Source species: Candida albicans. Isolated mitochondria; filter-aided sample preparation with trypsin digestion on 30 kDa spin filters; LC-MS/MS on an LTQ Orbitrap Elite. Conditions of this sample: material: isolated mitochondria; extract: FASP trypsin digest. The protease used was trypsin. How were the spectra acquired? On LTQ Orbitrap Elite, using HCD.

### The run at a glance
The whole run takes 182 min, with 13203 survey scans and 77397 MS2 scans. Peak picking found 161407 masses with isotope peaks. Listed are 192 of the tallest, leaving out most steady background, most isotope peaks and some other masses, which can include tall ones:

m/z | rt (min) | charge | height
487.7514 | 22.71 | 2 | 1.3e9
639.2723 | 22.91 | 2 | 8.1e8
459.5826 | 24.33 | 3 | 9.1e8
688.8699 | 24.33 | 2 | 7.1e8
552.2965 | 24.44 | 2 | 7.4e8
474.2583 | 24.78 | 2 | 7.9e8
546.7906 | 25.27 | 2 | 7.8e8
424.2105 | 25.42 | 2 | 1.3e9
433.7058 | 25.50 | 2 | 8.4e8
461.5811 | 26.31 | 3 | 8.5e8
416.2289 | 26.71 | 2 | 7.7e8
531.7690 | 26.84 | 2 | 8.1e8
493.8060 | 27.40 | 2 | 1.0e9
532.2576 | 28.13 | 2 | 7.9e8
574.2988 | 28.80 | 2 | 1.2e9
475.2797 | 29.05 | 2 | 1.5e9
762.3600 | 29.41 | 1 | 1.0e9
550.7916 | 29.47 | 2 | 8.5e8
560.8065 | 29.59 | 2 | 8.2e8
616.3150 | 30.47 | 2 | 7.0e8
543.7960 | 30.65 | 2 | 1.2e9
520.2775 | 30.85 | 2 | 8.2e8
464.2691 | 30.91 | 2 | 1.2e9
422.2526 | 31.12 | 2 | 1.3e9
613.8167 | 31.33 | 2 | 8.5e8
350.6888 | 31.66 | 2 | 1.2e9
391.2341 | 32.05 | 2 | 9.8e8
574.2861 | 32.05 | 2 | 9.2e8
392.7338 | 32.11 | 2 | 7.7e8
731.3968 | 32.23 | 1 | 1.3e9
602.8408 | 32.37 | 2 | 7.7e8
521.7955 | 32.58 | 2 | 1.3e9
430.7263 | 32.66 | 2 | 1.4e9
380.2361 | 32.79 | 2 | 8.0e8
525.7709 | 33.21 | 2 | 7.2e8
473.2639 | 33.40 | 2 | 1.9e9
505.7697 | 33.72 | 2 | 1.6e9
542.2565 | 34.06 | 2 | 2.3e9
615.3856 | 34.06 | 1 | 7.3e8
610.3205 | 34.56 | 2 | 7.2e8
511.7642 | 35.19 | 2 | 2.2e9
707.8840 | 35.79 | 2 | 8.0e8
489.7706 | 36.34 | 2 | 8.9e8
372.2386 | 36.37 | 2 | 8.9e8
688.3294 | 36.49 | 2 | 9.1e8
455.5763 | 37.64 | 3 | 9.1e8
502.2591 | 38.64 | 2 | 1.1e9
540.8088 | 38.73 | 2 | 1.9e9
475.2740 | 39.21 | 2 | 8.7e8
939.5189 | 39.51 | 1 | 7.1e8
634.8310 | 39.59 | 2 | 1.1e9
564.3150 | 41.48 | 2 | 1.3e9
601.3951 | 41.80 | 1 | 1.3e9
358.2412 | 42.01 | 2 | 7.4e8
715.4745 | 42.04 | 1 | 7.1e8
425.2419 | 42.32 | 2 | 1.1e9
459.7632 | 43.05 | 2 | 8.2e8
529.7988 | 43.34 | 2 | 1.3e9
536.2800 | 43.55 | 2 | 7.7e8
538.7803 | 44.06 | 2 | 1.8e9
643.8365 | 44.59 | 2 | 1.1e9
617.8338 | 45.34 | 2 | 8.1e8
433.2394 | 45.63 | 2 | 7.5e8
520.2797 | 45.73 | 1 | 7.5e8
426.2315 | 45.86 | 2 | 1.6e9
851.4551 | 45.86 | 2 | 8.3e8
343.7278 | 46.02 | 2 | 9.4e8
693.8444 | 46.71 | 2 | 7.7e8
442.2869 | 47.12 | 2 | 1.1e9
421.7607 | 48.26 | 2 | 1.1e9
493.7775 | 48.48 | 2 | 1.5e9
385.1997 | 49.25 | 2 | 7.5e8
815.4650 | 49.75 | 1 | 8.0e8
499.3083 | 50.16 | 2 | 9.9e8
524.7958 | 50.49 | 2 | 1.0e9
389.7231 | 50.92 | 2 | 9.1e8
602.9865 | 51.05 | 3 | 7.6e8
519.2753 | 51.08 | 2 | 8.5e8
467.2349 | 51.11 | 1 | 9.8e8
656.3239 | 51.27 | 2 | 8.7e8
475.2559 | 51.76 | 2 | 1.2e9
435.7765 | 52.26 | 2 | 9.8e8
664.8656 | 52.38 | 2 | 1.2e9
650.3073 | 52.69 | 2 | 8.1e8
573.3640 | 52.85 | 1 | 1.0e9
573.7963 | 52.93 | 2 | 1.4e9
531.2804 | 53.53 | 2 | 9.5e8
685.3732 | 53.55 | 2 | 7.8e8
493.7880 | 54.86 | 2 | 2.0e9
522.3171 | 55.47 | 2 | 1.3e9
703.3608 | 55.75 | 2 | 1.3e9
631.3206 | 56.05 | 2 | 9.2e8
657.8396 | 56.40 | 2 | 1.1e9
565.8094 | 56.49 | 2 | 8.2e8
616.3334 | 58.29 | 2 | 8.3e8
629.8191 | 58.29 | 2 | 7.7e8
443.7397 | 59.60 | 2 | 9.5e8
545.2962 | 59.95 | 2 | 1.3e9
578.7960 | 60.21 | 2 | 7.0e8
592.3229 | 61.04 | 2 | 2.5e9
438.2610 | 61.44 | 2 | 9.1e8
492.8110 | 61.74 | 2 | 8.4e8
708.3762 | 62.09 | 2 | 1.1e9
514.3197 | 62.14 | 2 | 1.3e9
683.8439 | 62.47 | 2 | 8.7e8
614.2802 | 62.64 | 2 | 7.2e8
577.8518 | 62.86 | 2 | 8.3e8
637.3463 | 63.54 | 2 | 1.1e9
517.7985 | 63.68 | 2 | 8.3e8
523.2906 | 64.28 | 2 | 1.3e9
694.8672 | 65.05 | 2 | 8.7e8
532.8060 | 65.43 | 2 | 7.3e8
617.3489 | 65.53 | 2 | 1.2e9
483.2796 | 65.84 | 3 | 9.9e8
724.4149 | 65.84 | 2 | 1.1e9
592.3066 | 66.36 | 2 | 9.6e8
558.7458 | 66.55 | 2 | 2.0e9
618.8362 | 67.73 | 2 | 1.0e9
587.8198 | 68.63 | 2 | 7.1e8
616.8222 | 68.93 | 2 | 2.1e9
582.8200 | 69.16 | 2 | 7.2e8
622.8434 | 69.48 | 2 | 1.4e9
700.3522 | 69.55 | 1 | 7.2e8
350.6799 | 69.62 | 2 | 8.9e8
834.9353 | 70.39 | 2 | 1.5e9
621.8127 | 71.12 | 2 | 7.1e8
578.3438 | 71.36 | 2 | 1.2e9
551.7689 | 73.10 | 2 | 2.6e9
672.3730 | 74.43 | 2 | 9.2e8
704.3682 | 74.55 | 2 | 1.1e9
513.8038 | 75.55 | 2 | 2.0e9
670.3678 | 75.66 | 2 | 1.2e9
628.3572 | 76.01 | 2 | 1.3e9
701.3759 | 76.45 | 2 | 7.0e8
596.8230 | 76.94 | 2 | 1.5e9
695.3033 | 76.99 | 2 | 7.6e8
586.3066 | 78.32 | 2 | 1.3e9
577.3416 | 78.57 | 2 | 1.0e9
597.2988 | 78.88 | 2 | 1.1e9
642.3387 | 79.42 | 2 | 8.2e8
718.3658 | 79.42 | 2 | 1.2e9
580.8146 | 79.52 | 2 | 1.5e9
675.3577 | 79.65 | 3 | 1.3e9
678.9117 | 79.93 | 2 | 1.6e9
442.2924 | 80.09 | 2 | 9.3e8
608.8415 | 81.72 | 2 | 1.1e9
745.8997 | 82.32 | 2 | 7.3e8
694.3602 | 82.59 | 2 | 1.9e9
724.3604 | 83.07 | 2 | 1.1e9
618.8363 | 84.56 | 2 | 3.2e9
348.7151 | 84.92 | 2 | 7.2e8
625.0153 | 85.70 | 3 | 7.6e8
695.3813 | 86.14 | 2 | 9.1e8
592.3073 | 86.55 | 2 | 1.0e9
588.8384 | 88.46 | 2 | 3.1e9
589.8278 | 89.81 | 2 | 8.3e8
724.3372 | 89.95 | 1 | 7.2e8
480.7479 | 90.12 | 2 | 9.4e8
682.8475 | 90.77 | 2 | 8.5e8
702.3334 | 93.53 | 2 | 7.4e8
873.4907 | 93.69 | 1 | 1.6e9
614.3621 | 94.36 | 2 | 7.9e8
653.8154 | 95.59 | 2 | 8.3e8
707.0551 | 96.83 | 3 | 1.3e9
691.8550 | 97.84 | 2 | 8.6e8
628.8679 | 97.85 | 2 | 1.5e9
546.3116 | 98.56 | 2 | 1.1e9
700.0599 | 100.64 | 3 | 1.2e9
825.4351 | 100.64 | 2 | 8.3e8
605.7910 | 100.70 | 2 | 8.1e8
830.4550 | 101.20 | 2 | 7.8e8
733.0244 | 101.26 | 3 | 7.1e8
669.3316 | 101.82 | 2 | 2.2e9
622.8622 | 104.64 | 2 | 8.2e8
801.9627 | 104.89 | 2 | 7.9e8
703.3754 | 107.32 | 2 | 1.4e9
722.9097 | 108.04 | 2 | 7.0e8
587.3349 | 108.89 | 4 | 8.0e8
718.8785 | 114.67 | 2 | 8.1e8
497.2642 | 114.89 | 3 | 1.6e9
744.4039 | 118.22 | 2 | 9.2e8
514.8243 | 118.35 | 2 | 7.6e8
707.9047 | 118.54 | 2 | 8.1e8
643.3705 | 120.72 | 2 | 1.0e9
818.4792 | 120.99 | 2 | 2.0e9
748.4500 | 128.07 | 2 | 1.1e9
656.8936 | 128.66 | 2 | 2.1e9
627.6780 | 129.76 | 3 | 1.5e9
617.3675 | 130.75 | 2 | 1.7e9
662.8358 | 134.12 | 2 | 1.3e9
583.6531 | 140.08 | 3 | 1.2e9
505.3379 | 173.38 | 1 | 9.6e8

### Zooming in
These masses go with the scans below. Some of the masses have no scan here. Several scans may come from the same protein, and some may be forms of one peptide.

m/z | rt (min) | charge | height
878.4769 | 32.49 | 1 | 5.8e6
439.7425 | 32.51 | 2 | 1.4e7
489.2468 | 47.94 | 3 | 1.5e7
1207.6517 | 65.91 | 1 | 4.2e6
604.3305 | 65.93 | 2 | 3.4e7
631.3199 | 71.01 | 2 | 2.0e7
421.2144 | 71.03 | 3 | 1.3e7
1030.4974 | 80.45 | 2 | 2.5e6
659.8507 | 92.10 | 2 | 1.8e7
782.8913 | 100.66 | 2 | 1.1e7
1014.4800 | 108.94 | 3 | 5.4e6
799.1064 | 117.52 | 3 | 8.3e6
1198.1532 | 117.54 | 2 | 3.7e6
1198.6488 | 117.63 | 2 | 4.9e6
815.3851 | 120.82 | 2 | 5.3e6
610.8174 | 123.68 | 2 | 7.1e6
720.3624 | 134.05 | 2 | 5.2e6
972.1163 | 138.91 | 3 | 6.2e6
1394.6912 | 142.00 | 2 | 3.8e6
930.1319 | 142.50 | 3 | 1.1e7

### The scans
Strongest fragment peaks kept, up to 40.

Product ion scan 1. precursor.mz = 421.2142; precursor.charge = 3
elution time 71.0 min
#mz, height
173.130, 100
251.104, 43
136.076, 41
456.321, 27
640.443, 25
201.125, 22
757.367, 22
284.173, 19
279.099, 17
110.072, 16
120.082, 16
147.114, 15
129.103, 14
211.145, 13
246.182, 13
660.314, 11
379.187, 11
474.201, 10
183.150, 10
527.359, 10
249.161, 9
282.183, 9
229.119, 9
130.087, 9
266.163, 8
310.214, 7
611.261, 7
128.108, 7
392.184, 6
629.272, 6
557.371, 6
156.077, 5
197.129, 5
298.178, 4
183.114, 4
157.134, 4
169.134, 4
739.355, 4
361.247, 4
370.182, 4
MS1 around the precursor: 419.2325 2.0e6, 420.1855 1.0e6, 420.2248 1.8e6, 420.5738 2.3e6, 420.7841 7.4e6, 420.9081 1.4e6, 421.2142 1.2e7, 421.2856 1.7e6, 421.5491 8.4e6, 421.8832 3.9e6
Peptide call: IDYLPGGFDHK
Match probability: 0.99
Source protein: Amine oxidase (AMO2, Q59KV5)
Peak assignments:
  110.072 Imm-H
  120.082 Imm-F
  129.103 y1-H2O
  130.087 y1-NH3
  136.076 Imm-Y
  147.114 y1
  201.125 a2
  229.119 b2
  266.163 y2-H2O
  284.173 y2
  370.182 y7-H2O 2+
  379.187 y7 2+
  392.184 b3
  474.201 PGGFD internal
  611.261 PGGFDH internal
  660.314 y6
  739.355 y7-H2O
  757.367 y7

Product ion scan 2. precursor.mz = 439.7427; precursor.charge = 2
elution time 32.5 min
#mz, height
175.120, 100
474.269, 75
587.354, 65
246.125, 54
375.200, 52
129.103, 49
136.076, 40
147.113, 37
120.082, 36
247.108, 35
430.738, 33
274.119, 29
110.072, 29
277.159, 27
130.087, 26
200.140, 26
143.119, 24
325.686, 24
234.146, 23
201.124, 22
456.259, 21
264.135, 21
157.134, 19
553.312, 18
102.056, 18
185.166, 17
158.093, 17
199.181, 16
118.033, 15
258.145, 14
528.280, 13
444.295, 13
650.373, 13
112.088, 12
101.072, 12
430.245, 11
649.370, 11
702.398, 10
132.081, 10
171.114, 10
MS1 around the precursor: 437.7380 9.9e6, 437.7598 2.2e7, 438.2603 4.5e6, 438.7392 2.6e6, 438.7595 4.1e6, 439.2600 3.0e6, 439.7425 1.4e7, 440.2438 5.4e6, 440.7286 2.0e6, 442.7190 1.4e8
Peptide call: QYIVAER
Match probability: 0.95
Source protein: Amine oxidase (AMO2, Q59KV5)
Peak assignments:
  101.072 a1
  102.056 Imm-E
  112.088 Imm-R-NH3
  136.076 Imm-Y
  143.119 VA-CO internal
  158.093 y1-NH3
  171.114 VA internal
  175.120 y1
  264.135 a2
  274.119 b2-H2O
  375.200 y3
  430.738 p-H2O 2+
  456.259 y4-H2O
  474.269 y4
  587.354 y5

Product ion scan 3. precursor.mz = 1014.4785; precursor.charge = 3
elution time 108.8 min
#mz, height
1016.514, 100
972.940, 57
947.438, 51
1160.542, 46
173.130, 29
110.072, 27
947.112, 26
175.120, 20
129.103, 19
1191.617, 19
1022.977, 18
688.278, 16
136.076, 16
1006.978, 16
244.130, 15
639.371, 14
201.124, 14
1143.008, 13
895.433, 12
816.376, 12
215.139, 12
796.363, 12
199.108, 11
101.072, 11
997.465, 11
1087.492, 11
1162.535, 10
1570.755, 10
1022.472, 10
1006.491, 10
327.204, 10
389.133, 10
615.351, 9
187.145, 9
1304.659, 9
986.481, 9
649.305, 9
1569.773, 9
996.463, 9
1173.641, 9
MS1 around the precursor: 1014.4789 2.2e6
Peptide call: TVPTGPWQ(deam)EVPC(cam)VQYHPDLNGETQMR at M+1
Match probability: 0.35
Other candidates: TVPTGPWQEVPC(cam)VQYHPDLNGETQMR at M+2 (prob. 0.25)
Source protein: Amine oxidase (AMO2, Q59KV5), if the peptide is right
Peak assignments, taking the likeliest candidate:
  101.072 Imm-Q
  110.072 Imm-H
  136.076 Imm-Y
  173.130 a2
  175.120 y1
  201.124 b2
  649.305 y11 2+
  947.438 y24 3+
  972.940 y16 2+
  997.465 b9
  1022.472 y17 2+
  1022.977 y17 2+ iso1
  1143.008 y19-NH3 2+
  1160.542 y10

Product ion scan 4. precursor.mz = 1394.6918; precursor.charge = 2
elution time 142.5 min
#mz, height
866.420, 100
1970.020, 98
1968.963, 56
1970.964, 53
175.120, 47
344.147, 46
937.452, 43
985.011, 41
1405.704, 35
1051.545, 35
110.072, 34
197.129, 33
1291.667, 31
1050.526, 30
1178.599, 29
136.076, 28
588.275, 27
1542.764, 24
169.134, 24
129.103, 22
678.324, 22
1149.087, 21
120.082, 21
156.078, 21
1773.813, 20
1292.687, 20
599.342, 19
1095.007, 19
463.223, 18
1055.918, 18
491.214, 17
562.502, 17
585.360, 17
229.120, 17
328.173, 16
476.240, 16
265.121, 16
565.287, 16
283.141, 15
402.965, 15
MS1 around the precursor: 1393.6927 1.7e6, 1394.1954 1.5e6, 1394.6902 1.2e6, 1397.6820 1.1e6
Peptide call: VEDFPVMPVETHNIQLAPANFFDR at M+2
Match probability: 0.99
Source protein: Amine oxidase (AMO2, Q59KV5)
Peak assignments:
  110.072 Imm-H
  120.082 Imm-F
  169.134 PV-CO internal
  175.120 y1
  197.129 PV internal
  229.120 b2
  283.141 PAN internal
  344.147 b3
  463.223 a4
  491.214 b4
  588.275 b5
  678.324 PVETHN internal
  866.420 y7
  937.452 y8
  985.011 y17 2+
  1050.526 y9
  1178.599 y10
  1291.667 y11
  1405.704 y12
  1542.764 y13
  1968.963 y17

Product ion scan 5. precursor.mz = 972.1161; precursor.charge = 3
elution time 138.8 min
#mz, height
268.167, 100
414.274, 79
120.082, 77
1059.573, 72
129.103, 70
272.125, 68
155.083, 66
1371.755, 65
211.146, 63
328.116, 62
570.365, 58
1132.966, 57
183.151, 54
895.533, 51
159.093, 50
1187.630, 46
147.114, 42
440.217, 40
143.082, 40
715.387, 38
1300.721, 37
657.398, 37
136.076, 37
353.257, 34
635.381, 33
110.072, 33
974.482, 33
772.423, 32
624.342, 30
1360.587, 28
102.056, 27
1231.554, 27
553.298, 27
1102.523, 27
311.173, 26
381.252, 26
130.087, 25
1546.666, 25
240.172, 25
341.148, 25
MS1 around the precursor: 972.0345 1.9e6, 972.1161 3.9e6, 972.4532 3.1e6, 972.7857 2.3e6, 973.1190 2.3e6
Peptide call: GVIGPLLPDDMMEWEEYC(cam)NNHPAVK
Match probability: 0.90
Source protein: Amine oxidase (AMO2, Q59KV5)
Peak assignments:
  102.056 Imm-E
  110.072 Imm-H
  129.103 a2
  130.087 y1-NH3
  136.076 Imm-Y
  147.114 y1
  159.093 Imm-W
  268.167 IGP internal
  328.116 PDD internal
  381.252 IGPL internal
  414.274 y4
  1102.523 y9
  1132.966 y18 2+
  1231.554 y10
  1360.587 y11
  1546.666 y12
Probably co-isolated: AAELSVALQSTVDSPLNVK, 2+, precursor 971.53. Ions: b2 143.082, b3 272.125, y5 570.365, y6 657.398, y7 772.423, y10 1059.573, y11 1187.630, y12 1300.721, y13 1371.755

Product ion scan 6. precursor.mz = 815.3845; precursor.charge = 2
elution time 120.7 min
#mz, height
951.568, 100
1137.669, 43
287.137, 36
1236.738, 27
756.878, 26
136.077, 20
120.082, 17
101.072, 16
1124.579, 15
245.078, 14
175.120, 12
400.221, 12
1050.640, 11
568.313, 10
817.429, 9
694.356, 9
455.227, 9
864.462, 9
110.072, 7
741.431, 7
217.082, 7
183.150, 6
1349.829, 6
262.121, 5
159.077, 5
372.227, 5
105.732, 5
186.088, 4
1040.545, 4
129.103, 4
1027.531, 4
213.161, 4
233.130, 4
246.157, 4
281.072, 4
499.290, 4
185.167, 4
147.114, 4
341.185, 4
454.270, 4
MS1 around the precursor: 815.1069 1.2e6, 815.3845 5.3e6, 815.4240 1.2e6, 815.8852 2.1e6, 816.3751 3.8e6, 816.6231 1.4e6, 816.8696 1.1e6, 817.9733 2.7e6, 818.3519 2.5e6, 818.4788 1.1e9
Peptide call: DEFNPYGIGFVTDR
Match probability: 0.90
Source protein: Amine oxidase (AMO2, Q59KV5)
Peak assignments:
  120.082 Imm-F
  136.077 Imm-Y
  175.120 y1
  217.082 a2
  245.078 b2
  694.356 y6
  864.462 y8
  1027.531 y9
  1124.579 y10

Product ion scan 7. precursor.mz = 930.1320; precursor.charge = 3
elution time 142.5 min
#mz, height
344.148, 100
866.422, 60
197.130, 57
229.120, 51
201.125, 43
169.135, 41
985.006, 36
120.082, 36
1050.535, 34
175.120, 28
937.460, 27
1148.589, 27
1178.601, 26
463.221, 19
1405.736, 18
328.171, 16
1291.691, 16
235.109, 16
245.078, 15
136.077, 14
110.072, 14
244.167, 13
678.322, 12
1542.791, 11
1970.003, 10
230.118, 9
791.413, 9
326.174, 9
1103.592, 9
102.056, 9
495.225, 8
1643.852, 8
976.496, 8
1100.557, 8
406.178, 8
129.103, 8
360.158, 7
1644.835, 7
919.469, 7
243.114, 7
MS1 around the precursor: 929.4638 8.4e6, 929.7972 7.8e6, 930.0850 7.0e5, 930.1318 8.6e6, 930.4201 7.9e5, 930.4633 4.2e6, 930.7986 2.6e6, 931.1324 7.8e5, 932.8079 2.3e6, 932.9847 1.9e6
Peptide call: VEDFPVMPVETHNIQLAPANFFDR at M+2
Match probability: 0.99
Source protein: Amine oxidase (AMO2, Q59KV5)
Peak assignments:
  102.056 Imm-E
  110.072 Imm-H
  120.082 Imm-F
  169.135 PV-CO internal
  175.120 y1
  197.130 PV internal
  201.125 a2
  229.120 b2
  245.078 ED internal
  326.174 PVE internal
  328.171 PVM internal
  344.148 b3
  360.158 DFP internal
  678.322 PVETHN internal
  866.422 y7
  937.460 y8
  976.496 y17-NH3 2+
  985.006 y17 2+
  1050.535 y9
  1148.589 y20 2+
  1178.601 y10
  1291.691 y11
  1405.736 y12
  1542.791 y13
  1643.852 y14

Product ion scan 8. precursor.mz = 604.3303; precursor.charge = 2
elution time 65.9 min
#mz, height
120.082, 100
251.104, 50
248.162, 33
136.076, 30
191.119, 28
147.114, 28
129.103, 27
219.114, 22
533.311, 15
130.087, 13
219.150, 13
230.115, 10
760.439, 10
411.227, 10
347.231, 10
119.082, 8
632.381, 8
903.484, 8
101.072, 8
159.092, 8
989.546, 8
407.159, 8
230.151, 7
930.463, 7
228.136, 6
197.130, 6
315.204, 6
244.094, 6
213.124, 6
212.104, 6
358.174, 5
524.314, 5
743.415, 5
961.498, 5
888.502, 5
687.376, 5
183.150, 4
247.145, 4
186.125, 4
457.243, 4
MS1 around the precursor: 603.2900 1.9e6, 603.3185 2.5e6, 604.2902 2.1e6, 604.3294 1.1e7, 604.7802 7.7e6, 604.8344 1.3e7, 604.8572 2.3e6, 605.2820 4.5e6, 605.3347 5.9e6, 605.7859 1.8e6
Peptide call: FATQQVWVTK
Match probability: 0.99
Source protein: Amine oxidase (AMO2, Q59KV5)
Peak assignments:
  101.072 Imm-Q
  120.082 Imm-F
  129.103 y1-H2O
  130.087 y1-NH3
  147.114 y1
  159.092 Imm-W
  191.119 a2
  212.104 TQ-H2O internal
  219.114 b2
  228.136 QV internal
  230.115 TQ internal
  230.151 y2-H2O
  248.162 y2
  347.231 y3
  358.174 TQQ internal
  457.243 TQQV internal
  533.311 y4
  632.381 y5
  743.415 y6-NH3
  760.439 y6
  888.502 y7
  989.546 y8
Probably co-isolated: DYNEYLYTK, 2+, precursor 604.78. Ions: y3 411.227, y4 524.314, y5 687.376, y7 930.463

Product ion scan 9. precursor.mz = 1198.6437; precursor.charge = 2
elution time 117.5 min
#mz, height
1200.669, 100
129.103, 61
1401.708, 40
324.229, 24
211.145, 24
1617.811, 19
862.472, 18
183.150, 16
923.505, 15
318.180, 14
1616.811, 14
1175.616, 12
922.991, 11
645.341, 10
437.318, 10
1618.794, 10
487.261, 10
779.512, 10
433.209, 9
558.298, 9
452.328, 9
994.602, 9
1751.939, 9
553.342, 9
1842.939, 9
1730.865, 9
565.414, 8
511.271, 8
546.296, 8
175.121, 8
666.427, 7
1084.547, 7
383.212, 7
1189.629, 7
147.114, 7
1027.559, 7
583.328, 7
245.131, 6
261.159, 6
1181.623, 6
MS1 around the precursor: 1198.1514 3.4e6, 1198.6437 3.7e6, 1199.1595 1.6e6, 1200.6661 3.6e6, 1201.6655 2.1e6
Peptide call: DVKPLLISQ(deam)PEGPSFQIIDGNK
Match probability: 0.55
Other candidates: DVKPLLISQPEGPSFQIIDGNK at M+1 (prob. 0.40)
Source protein: Amine oxidase (AMO2, Q59KV5)
Peak assignments, taking the likeliest candidate:
  129.103 y1-H2O
  147.114 y1
  261.159 y2
  318.180 y3
  324.229 PLL internal
  433.209 y4
  437.318 PLLI internal
  452.328 KPLL internal
  546.296 y5
  553.342 b5
  666.427 b6
  779.512 b7
  1027.559 y19 2+
  1175.616 y11
  1401.708 y13
  1617.811 y15
  1730.865 y16

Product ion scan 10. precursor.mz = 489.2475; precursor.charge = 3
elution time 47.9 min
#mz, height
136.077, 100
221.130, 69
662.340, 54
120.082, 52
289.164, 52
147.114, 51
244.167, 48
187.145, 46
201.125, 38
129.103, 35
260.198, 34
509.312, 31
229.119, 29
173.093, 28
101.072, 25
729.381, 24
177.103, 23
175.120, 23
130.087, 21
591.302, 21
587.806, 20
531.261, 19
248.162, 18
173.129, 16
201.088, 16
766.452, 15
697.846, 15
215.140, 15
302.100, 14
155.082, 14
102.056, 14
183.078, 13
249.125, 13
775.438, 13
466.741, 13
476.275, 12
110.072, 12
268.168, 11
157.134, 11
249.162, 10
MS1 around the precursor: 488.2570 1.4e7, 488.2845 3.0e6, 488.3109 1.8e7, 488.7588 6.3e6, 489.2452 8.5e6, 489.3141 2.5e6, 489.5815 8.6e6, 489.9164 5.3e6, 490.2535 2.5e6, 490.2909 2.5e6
Peptide call: AGYIEQRPFDNR
Match probability: 0.99
Source protein: Amine oxidase (AMO2, Q59KV5)
Peak assignments:
  101.072 a2
  102.056 Imm-E
  120.082 Imm-F
  136.077 Imm-Y
  175.120 y1
  289.164 y2
  466.741 y7 2+
  531.261 y8 2+
  587.806 y9 2+
  697.846 y11 2+

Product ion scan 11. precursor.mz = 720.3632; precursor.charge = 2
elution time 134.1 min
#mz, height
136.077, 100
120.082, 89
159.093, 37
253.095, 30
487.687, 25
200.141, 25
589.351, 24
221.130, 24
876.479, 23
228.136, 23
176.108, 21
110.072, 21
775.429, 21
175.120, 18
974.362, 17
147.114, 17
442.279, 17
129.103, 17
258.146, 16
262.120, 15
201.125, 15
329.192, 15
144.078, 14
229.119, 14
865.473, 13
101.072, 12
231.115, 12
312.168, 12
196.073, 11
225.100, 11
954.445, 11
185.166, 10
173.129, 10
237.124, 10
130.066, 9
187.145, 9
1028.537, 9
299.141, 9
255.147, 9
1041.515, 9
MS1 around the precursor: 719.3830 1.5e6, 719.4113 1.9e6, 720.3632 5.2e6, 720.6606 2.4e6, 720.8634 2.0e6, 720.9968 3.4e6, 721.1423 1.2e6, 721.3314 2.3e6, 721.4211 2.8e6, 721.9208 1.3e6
Peptide call: FTYYTLDFLEK
Match probability: 0.90
Source protein: GPI-anchor transamidase (GPI8, Q59PU4)
Peak assignments:
  120.082 Imm-F
  129.103 y1-H2O
  136.077 Imm-Y
  147.114 y1
  221.130 a2
  231.115 b2-H2O
  258.146 y2-H2O
  865.473 y7
  1028.537 y8

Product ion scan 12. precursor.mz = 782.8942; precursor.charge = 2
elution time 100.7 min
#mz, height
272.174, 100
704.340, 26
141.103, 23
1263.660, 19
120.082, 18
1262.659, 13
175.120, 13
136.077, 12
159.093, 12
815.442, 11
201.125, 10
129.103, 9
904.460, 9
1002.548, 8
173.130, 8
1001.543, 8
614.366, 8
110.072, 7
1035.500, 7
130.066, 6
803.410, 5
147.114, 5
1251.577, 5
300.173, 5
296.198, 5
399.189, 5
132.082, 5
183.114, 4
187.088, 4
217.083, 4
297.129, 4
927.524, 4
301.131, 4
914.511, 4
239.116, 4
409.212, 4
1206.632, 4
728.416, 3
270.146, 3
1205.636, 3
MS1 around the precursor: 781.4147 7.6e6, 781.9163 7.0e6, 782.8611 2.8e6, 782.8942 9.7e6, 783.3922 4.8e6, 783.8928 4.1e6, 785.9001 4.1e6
Peptide call: ISLSEMTVPYGDPR
Match probability: 0.99
Source protein: Amine oxidase (AMO2, Q59KV5)
Peak assignments:
  136.077 Imm-Y
  173.130 a2
  175.120 y1
  183.114 b2-H2O
  201.125 b2
  217.083 SE internal
  272.174 y2
  296.198 b3-H2O
  704.340 y6
  803.410 y7
  904.460 y8
  1035.500 y9
  1251.577 y11

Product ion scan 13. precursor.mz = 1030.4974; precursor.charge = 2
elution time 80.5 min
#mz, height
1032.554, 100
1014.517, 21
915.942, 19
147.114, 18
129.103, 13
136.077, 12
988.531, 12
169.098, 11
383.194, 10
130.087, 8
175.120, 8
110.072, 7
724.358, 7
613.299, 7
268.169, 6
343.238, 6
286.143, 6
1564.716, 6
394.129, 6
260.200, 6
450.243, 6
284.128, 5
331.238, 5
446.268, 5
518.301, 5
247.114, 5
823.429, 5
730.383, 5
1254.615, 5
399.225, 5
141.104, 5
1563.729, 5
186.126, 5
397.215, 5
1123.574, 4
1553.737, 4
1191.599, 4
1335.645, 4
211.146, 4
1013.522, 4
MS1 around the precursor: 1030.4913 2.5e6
Peptide call: IDPAVDGHMNSVVYDDAIK at M+1
Match probability: 0.99
Source protein: Amine oxidase (AMO2, Q59KV5)
Peak assignments:
  110.072 Imm-H
  129.103 y1-H2O
  130.087 y1-NH3
  136.077 Imm-Y
  147.114 y1
  260.200 y2
  268.169 PAV internal
  284.128 DPA internal
  286.143 AVD internal
  331.238 y3
  383.194 DPAV internal
  394.129 YDD internal
  397.215 b4
  446.268 y4
  724.358 y6
  823.429 y7
  915.942 y17 2+
  1123.574 y10
  1254.615 y11
  1335.645 b13
  1563.729 y14

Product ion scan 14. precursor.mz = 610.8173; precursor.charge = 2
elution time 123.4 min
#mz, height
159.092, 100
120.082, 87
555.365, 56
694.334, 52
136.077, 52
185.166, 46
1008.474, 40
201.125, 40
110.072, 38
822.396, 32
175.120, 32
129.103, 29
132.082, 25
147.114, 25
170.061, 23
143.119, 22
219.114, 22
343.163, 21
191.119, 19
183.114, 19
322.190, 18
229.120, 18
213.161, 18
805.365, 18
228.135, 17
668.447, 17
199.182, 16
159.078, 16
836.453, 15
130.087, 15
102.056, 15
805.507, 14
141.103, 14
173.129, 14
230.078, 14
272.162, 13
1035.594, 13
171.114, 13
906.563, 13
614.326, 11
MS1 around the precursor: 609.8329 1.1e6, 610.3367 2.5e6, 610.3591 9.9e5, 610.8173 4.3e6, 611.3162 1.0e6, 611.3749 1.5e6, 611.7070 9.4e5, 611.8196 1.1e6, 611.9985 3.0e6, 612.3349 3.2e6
Peptide call: VLWQGWEFR
Match probability: 0.99
Source protein: Amine oxidase (AMO2, Q59KV5)
Peak assignments:
  102.056 Imm-E
  120.082 Imm-F
  159.092 Imm-W
  175.120 y1
  185.166 a2
  213.161 b2
  322.190 y2
  694.334 y5
  805.365 y6-NH3
  822.396 y6
  1008.474 y7

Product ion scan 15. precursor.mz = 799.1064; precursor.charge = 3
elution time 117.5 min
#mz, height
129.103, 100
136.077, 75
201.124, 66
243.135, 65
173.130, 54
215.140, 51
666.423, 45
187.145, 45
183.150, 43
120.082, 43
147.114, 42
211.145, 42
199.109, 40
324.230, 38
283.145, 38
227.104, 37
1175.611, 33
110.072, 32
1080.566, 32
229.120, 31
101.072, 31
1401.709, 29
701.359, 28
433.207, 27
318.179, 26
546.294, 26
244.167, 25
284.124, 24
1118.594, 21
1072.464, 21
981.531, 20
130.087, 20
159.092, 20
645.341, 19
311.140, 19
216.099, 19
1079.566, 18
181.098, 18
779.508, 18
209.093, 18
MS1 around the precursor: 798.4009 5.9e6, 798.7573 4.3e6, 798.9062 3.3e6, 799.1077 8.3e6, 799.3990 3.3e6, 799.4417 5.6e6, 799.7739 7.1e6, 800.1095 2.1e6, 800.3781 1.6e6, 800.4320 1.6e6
Peptide call: DVKPLLISQPEGPSFQIIDGNK
Match probability: 0.90
Source protein: Amine oxidase (AMO2, Q59KV5)
Peak assignments:
  101.072 Imm-Q
  120.082 Imm-F
  129.103 y1-H2O
  130.087 y1-NH3
  147.114 y1
  284.124 PEG internal
  318.179 y3
  324.230 PLL internal
  433.207 y4
  546.294 y5
  666.423 b6
  701.359 y13 2+
  779.508 b7
  1118.594 y10
  1175.611 y11
  1401.709 y13

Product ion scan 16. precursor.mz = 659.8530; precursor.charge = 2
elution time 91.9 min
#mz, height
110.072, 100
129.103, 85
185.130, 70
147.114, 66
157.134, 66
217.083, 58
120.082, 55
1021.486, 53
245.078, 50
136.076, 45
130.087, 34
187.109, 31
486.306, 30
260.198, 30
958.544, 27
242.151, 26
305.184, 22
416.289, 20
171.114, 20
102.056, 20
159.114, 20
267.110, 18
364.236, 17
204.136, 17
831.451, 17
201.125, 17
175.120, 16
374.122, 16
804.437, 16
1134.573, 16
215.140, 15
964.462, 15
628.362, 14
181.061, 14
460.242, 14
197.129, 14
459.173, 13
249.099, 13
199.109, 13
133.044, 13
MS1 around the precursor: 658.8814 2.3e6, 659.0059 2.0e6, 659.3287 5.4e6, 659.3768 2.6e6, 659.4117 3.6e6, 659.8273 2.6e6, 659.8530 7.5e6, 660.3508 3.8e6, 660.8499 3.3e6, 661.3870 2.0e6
Peptide call: LALGC(cam)DC(cam)LGVIK
Match probability: 0.99
Source protein: Amine oxidase (AMO2, Q59KV5)
Peak assignments:
  129.103 y1-H2O
  130.087 y1-NH3
  133.044 Imm-C(cam)
  147.114 y1
  157.134 a2
  185.130 b2
  242.151 ALG internal
  260.198 y2
  416.289 y4
  804.437 y7
  964.462 y8
  1021.486 y9
  1134.573 y10

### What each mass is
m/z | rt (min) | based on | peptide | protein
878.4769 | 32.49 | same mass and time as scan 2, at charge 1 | QYIVAER | AMO2
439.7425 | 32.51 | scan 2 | QYIVAER | AMO2
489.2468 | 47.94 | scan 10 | AGYIEQRPFDNR | AMO2
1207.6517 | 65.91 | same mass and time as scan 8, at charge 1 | FATQQVWVTK | AMO2
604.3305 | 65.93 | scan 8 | FATQQVWVTK | AMO2
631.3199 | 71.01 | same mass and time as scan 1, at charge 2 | IDYLPGGFDHK | AMO2
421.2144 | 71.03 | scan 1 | IDYLPGGFDHK | AMO2
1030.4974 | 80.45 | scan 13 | IDPAVDGHMNSVVYDDAIK at M+1 | AMO2
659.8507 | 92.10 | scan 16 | LALGC(cam)DC(cam)LGVIK | AMO2
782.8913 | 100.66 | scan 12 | ISLSEMTVPYGDPR | AMO2
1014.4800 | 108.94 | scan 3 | TVPTGPWQ(deam)EVPC(cam)VQYHPDLNGETQMR at M+1 (only a guess) | AMO2, if the peptide is right
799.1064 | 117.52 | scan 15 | DVKPLLISQPEGPSFQIIDGNK | AMO2
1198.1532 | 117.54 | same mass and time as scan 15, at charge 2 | DVKPLLISQPEGPSFQIIDGNK | AMO2
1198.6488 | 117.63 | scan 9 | DVKPLLISQ(deam)PEGPSFQIIDGNK (uncertain) | AMO2
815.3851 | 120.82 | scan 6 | DEFNPYGIGFVTDR | AMO2
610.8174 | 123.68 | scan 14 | VLWQGWEFR | AMO2
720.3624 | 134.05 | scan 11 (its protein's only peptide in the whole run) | FTYYTLDFLEK | GPI8 (rests on one peptide)
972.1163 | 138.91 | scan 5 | GVIGPLLPDDMMEWEEYC(cam)NNHPAVK | AMO2
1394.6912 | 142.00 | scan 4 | VEDFPVMPVETHNIQLAPANFFDR at M+2 | AMO2
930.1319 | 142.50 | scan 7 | VEDFPVMPVETHNIQLAPANFFDR at M+2 | AMO2

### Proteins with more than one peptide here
- Scans 1, 2, 4, 5, 6, 7, 8, 9, 10, 12, 13, 14, 15 and 16: 12 peptides of Amine oxidase (AMO2, Q59KV5). These scans cover residues 57-63, 107-131, 202-212, 239-269, 294-307, 330-341, 459-477, 481-494, 500-511, 555-564 and 615-638 of its 671 residues. Scan 3 may belong here too.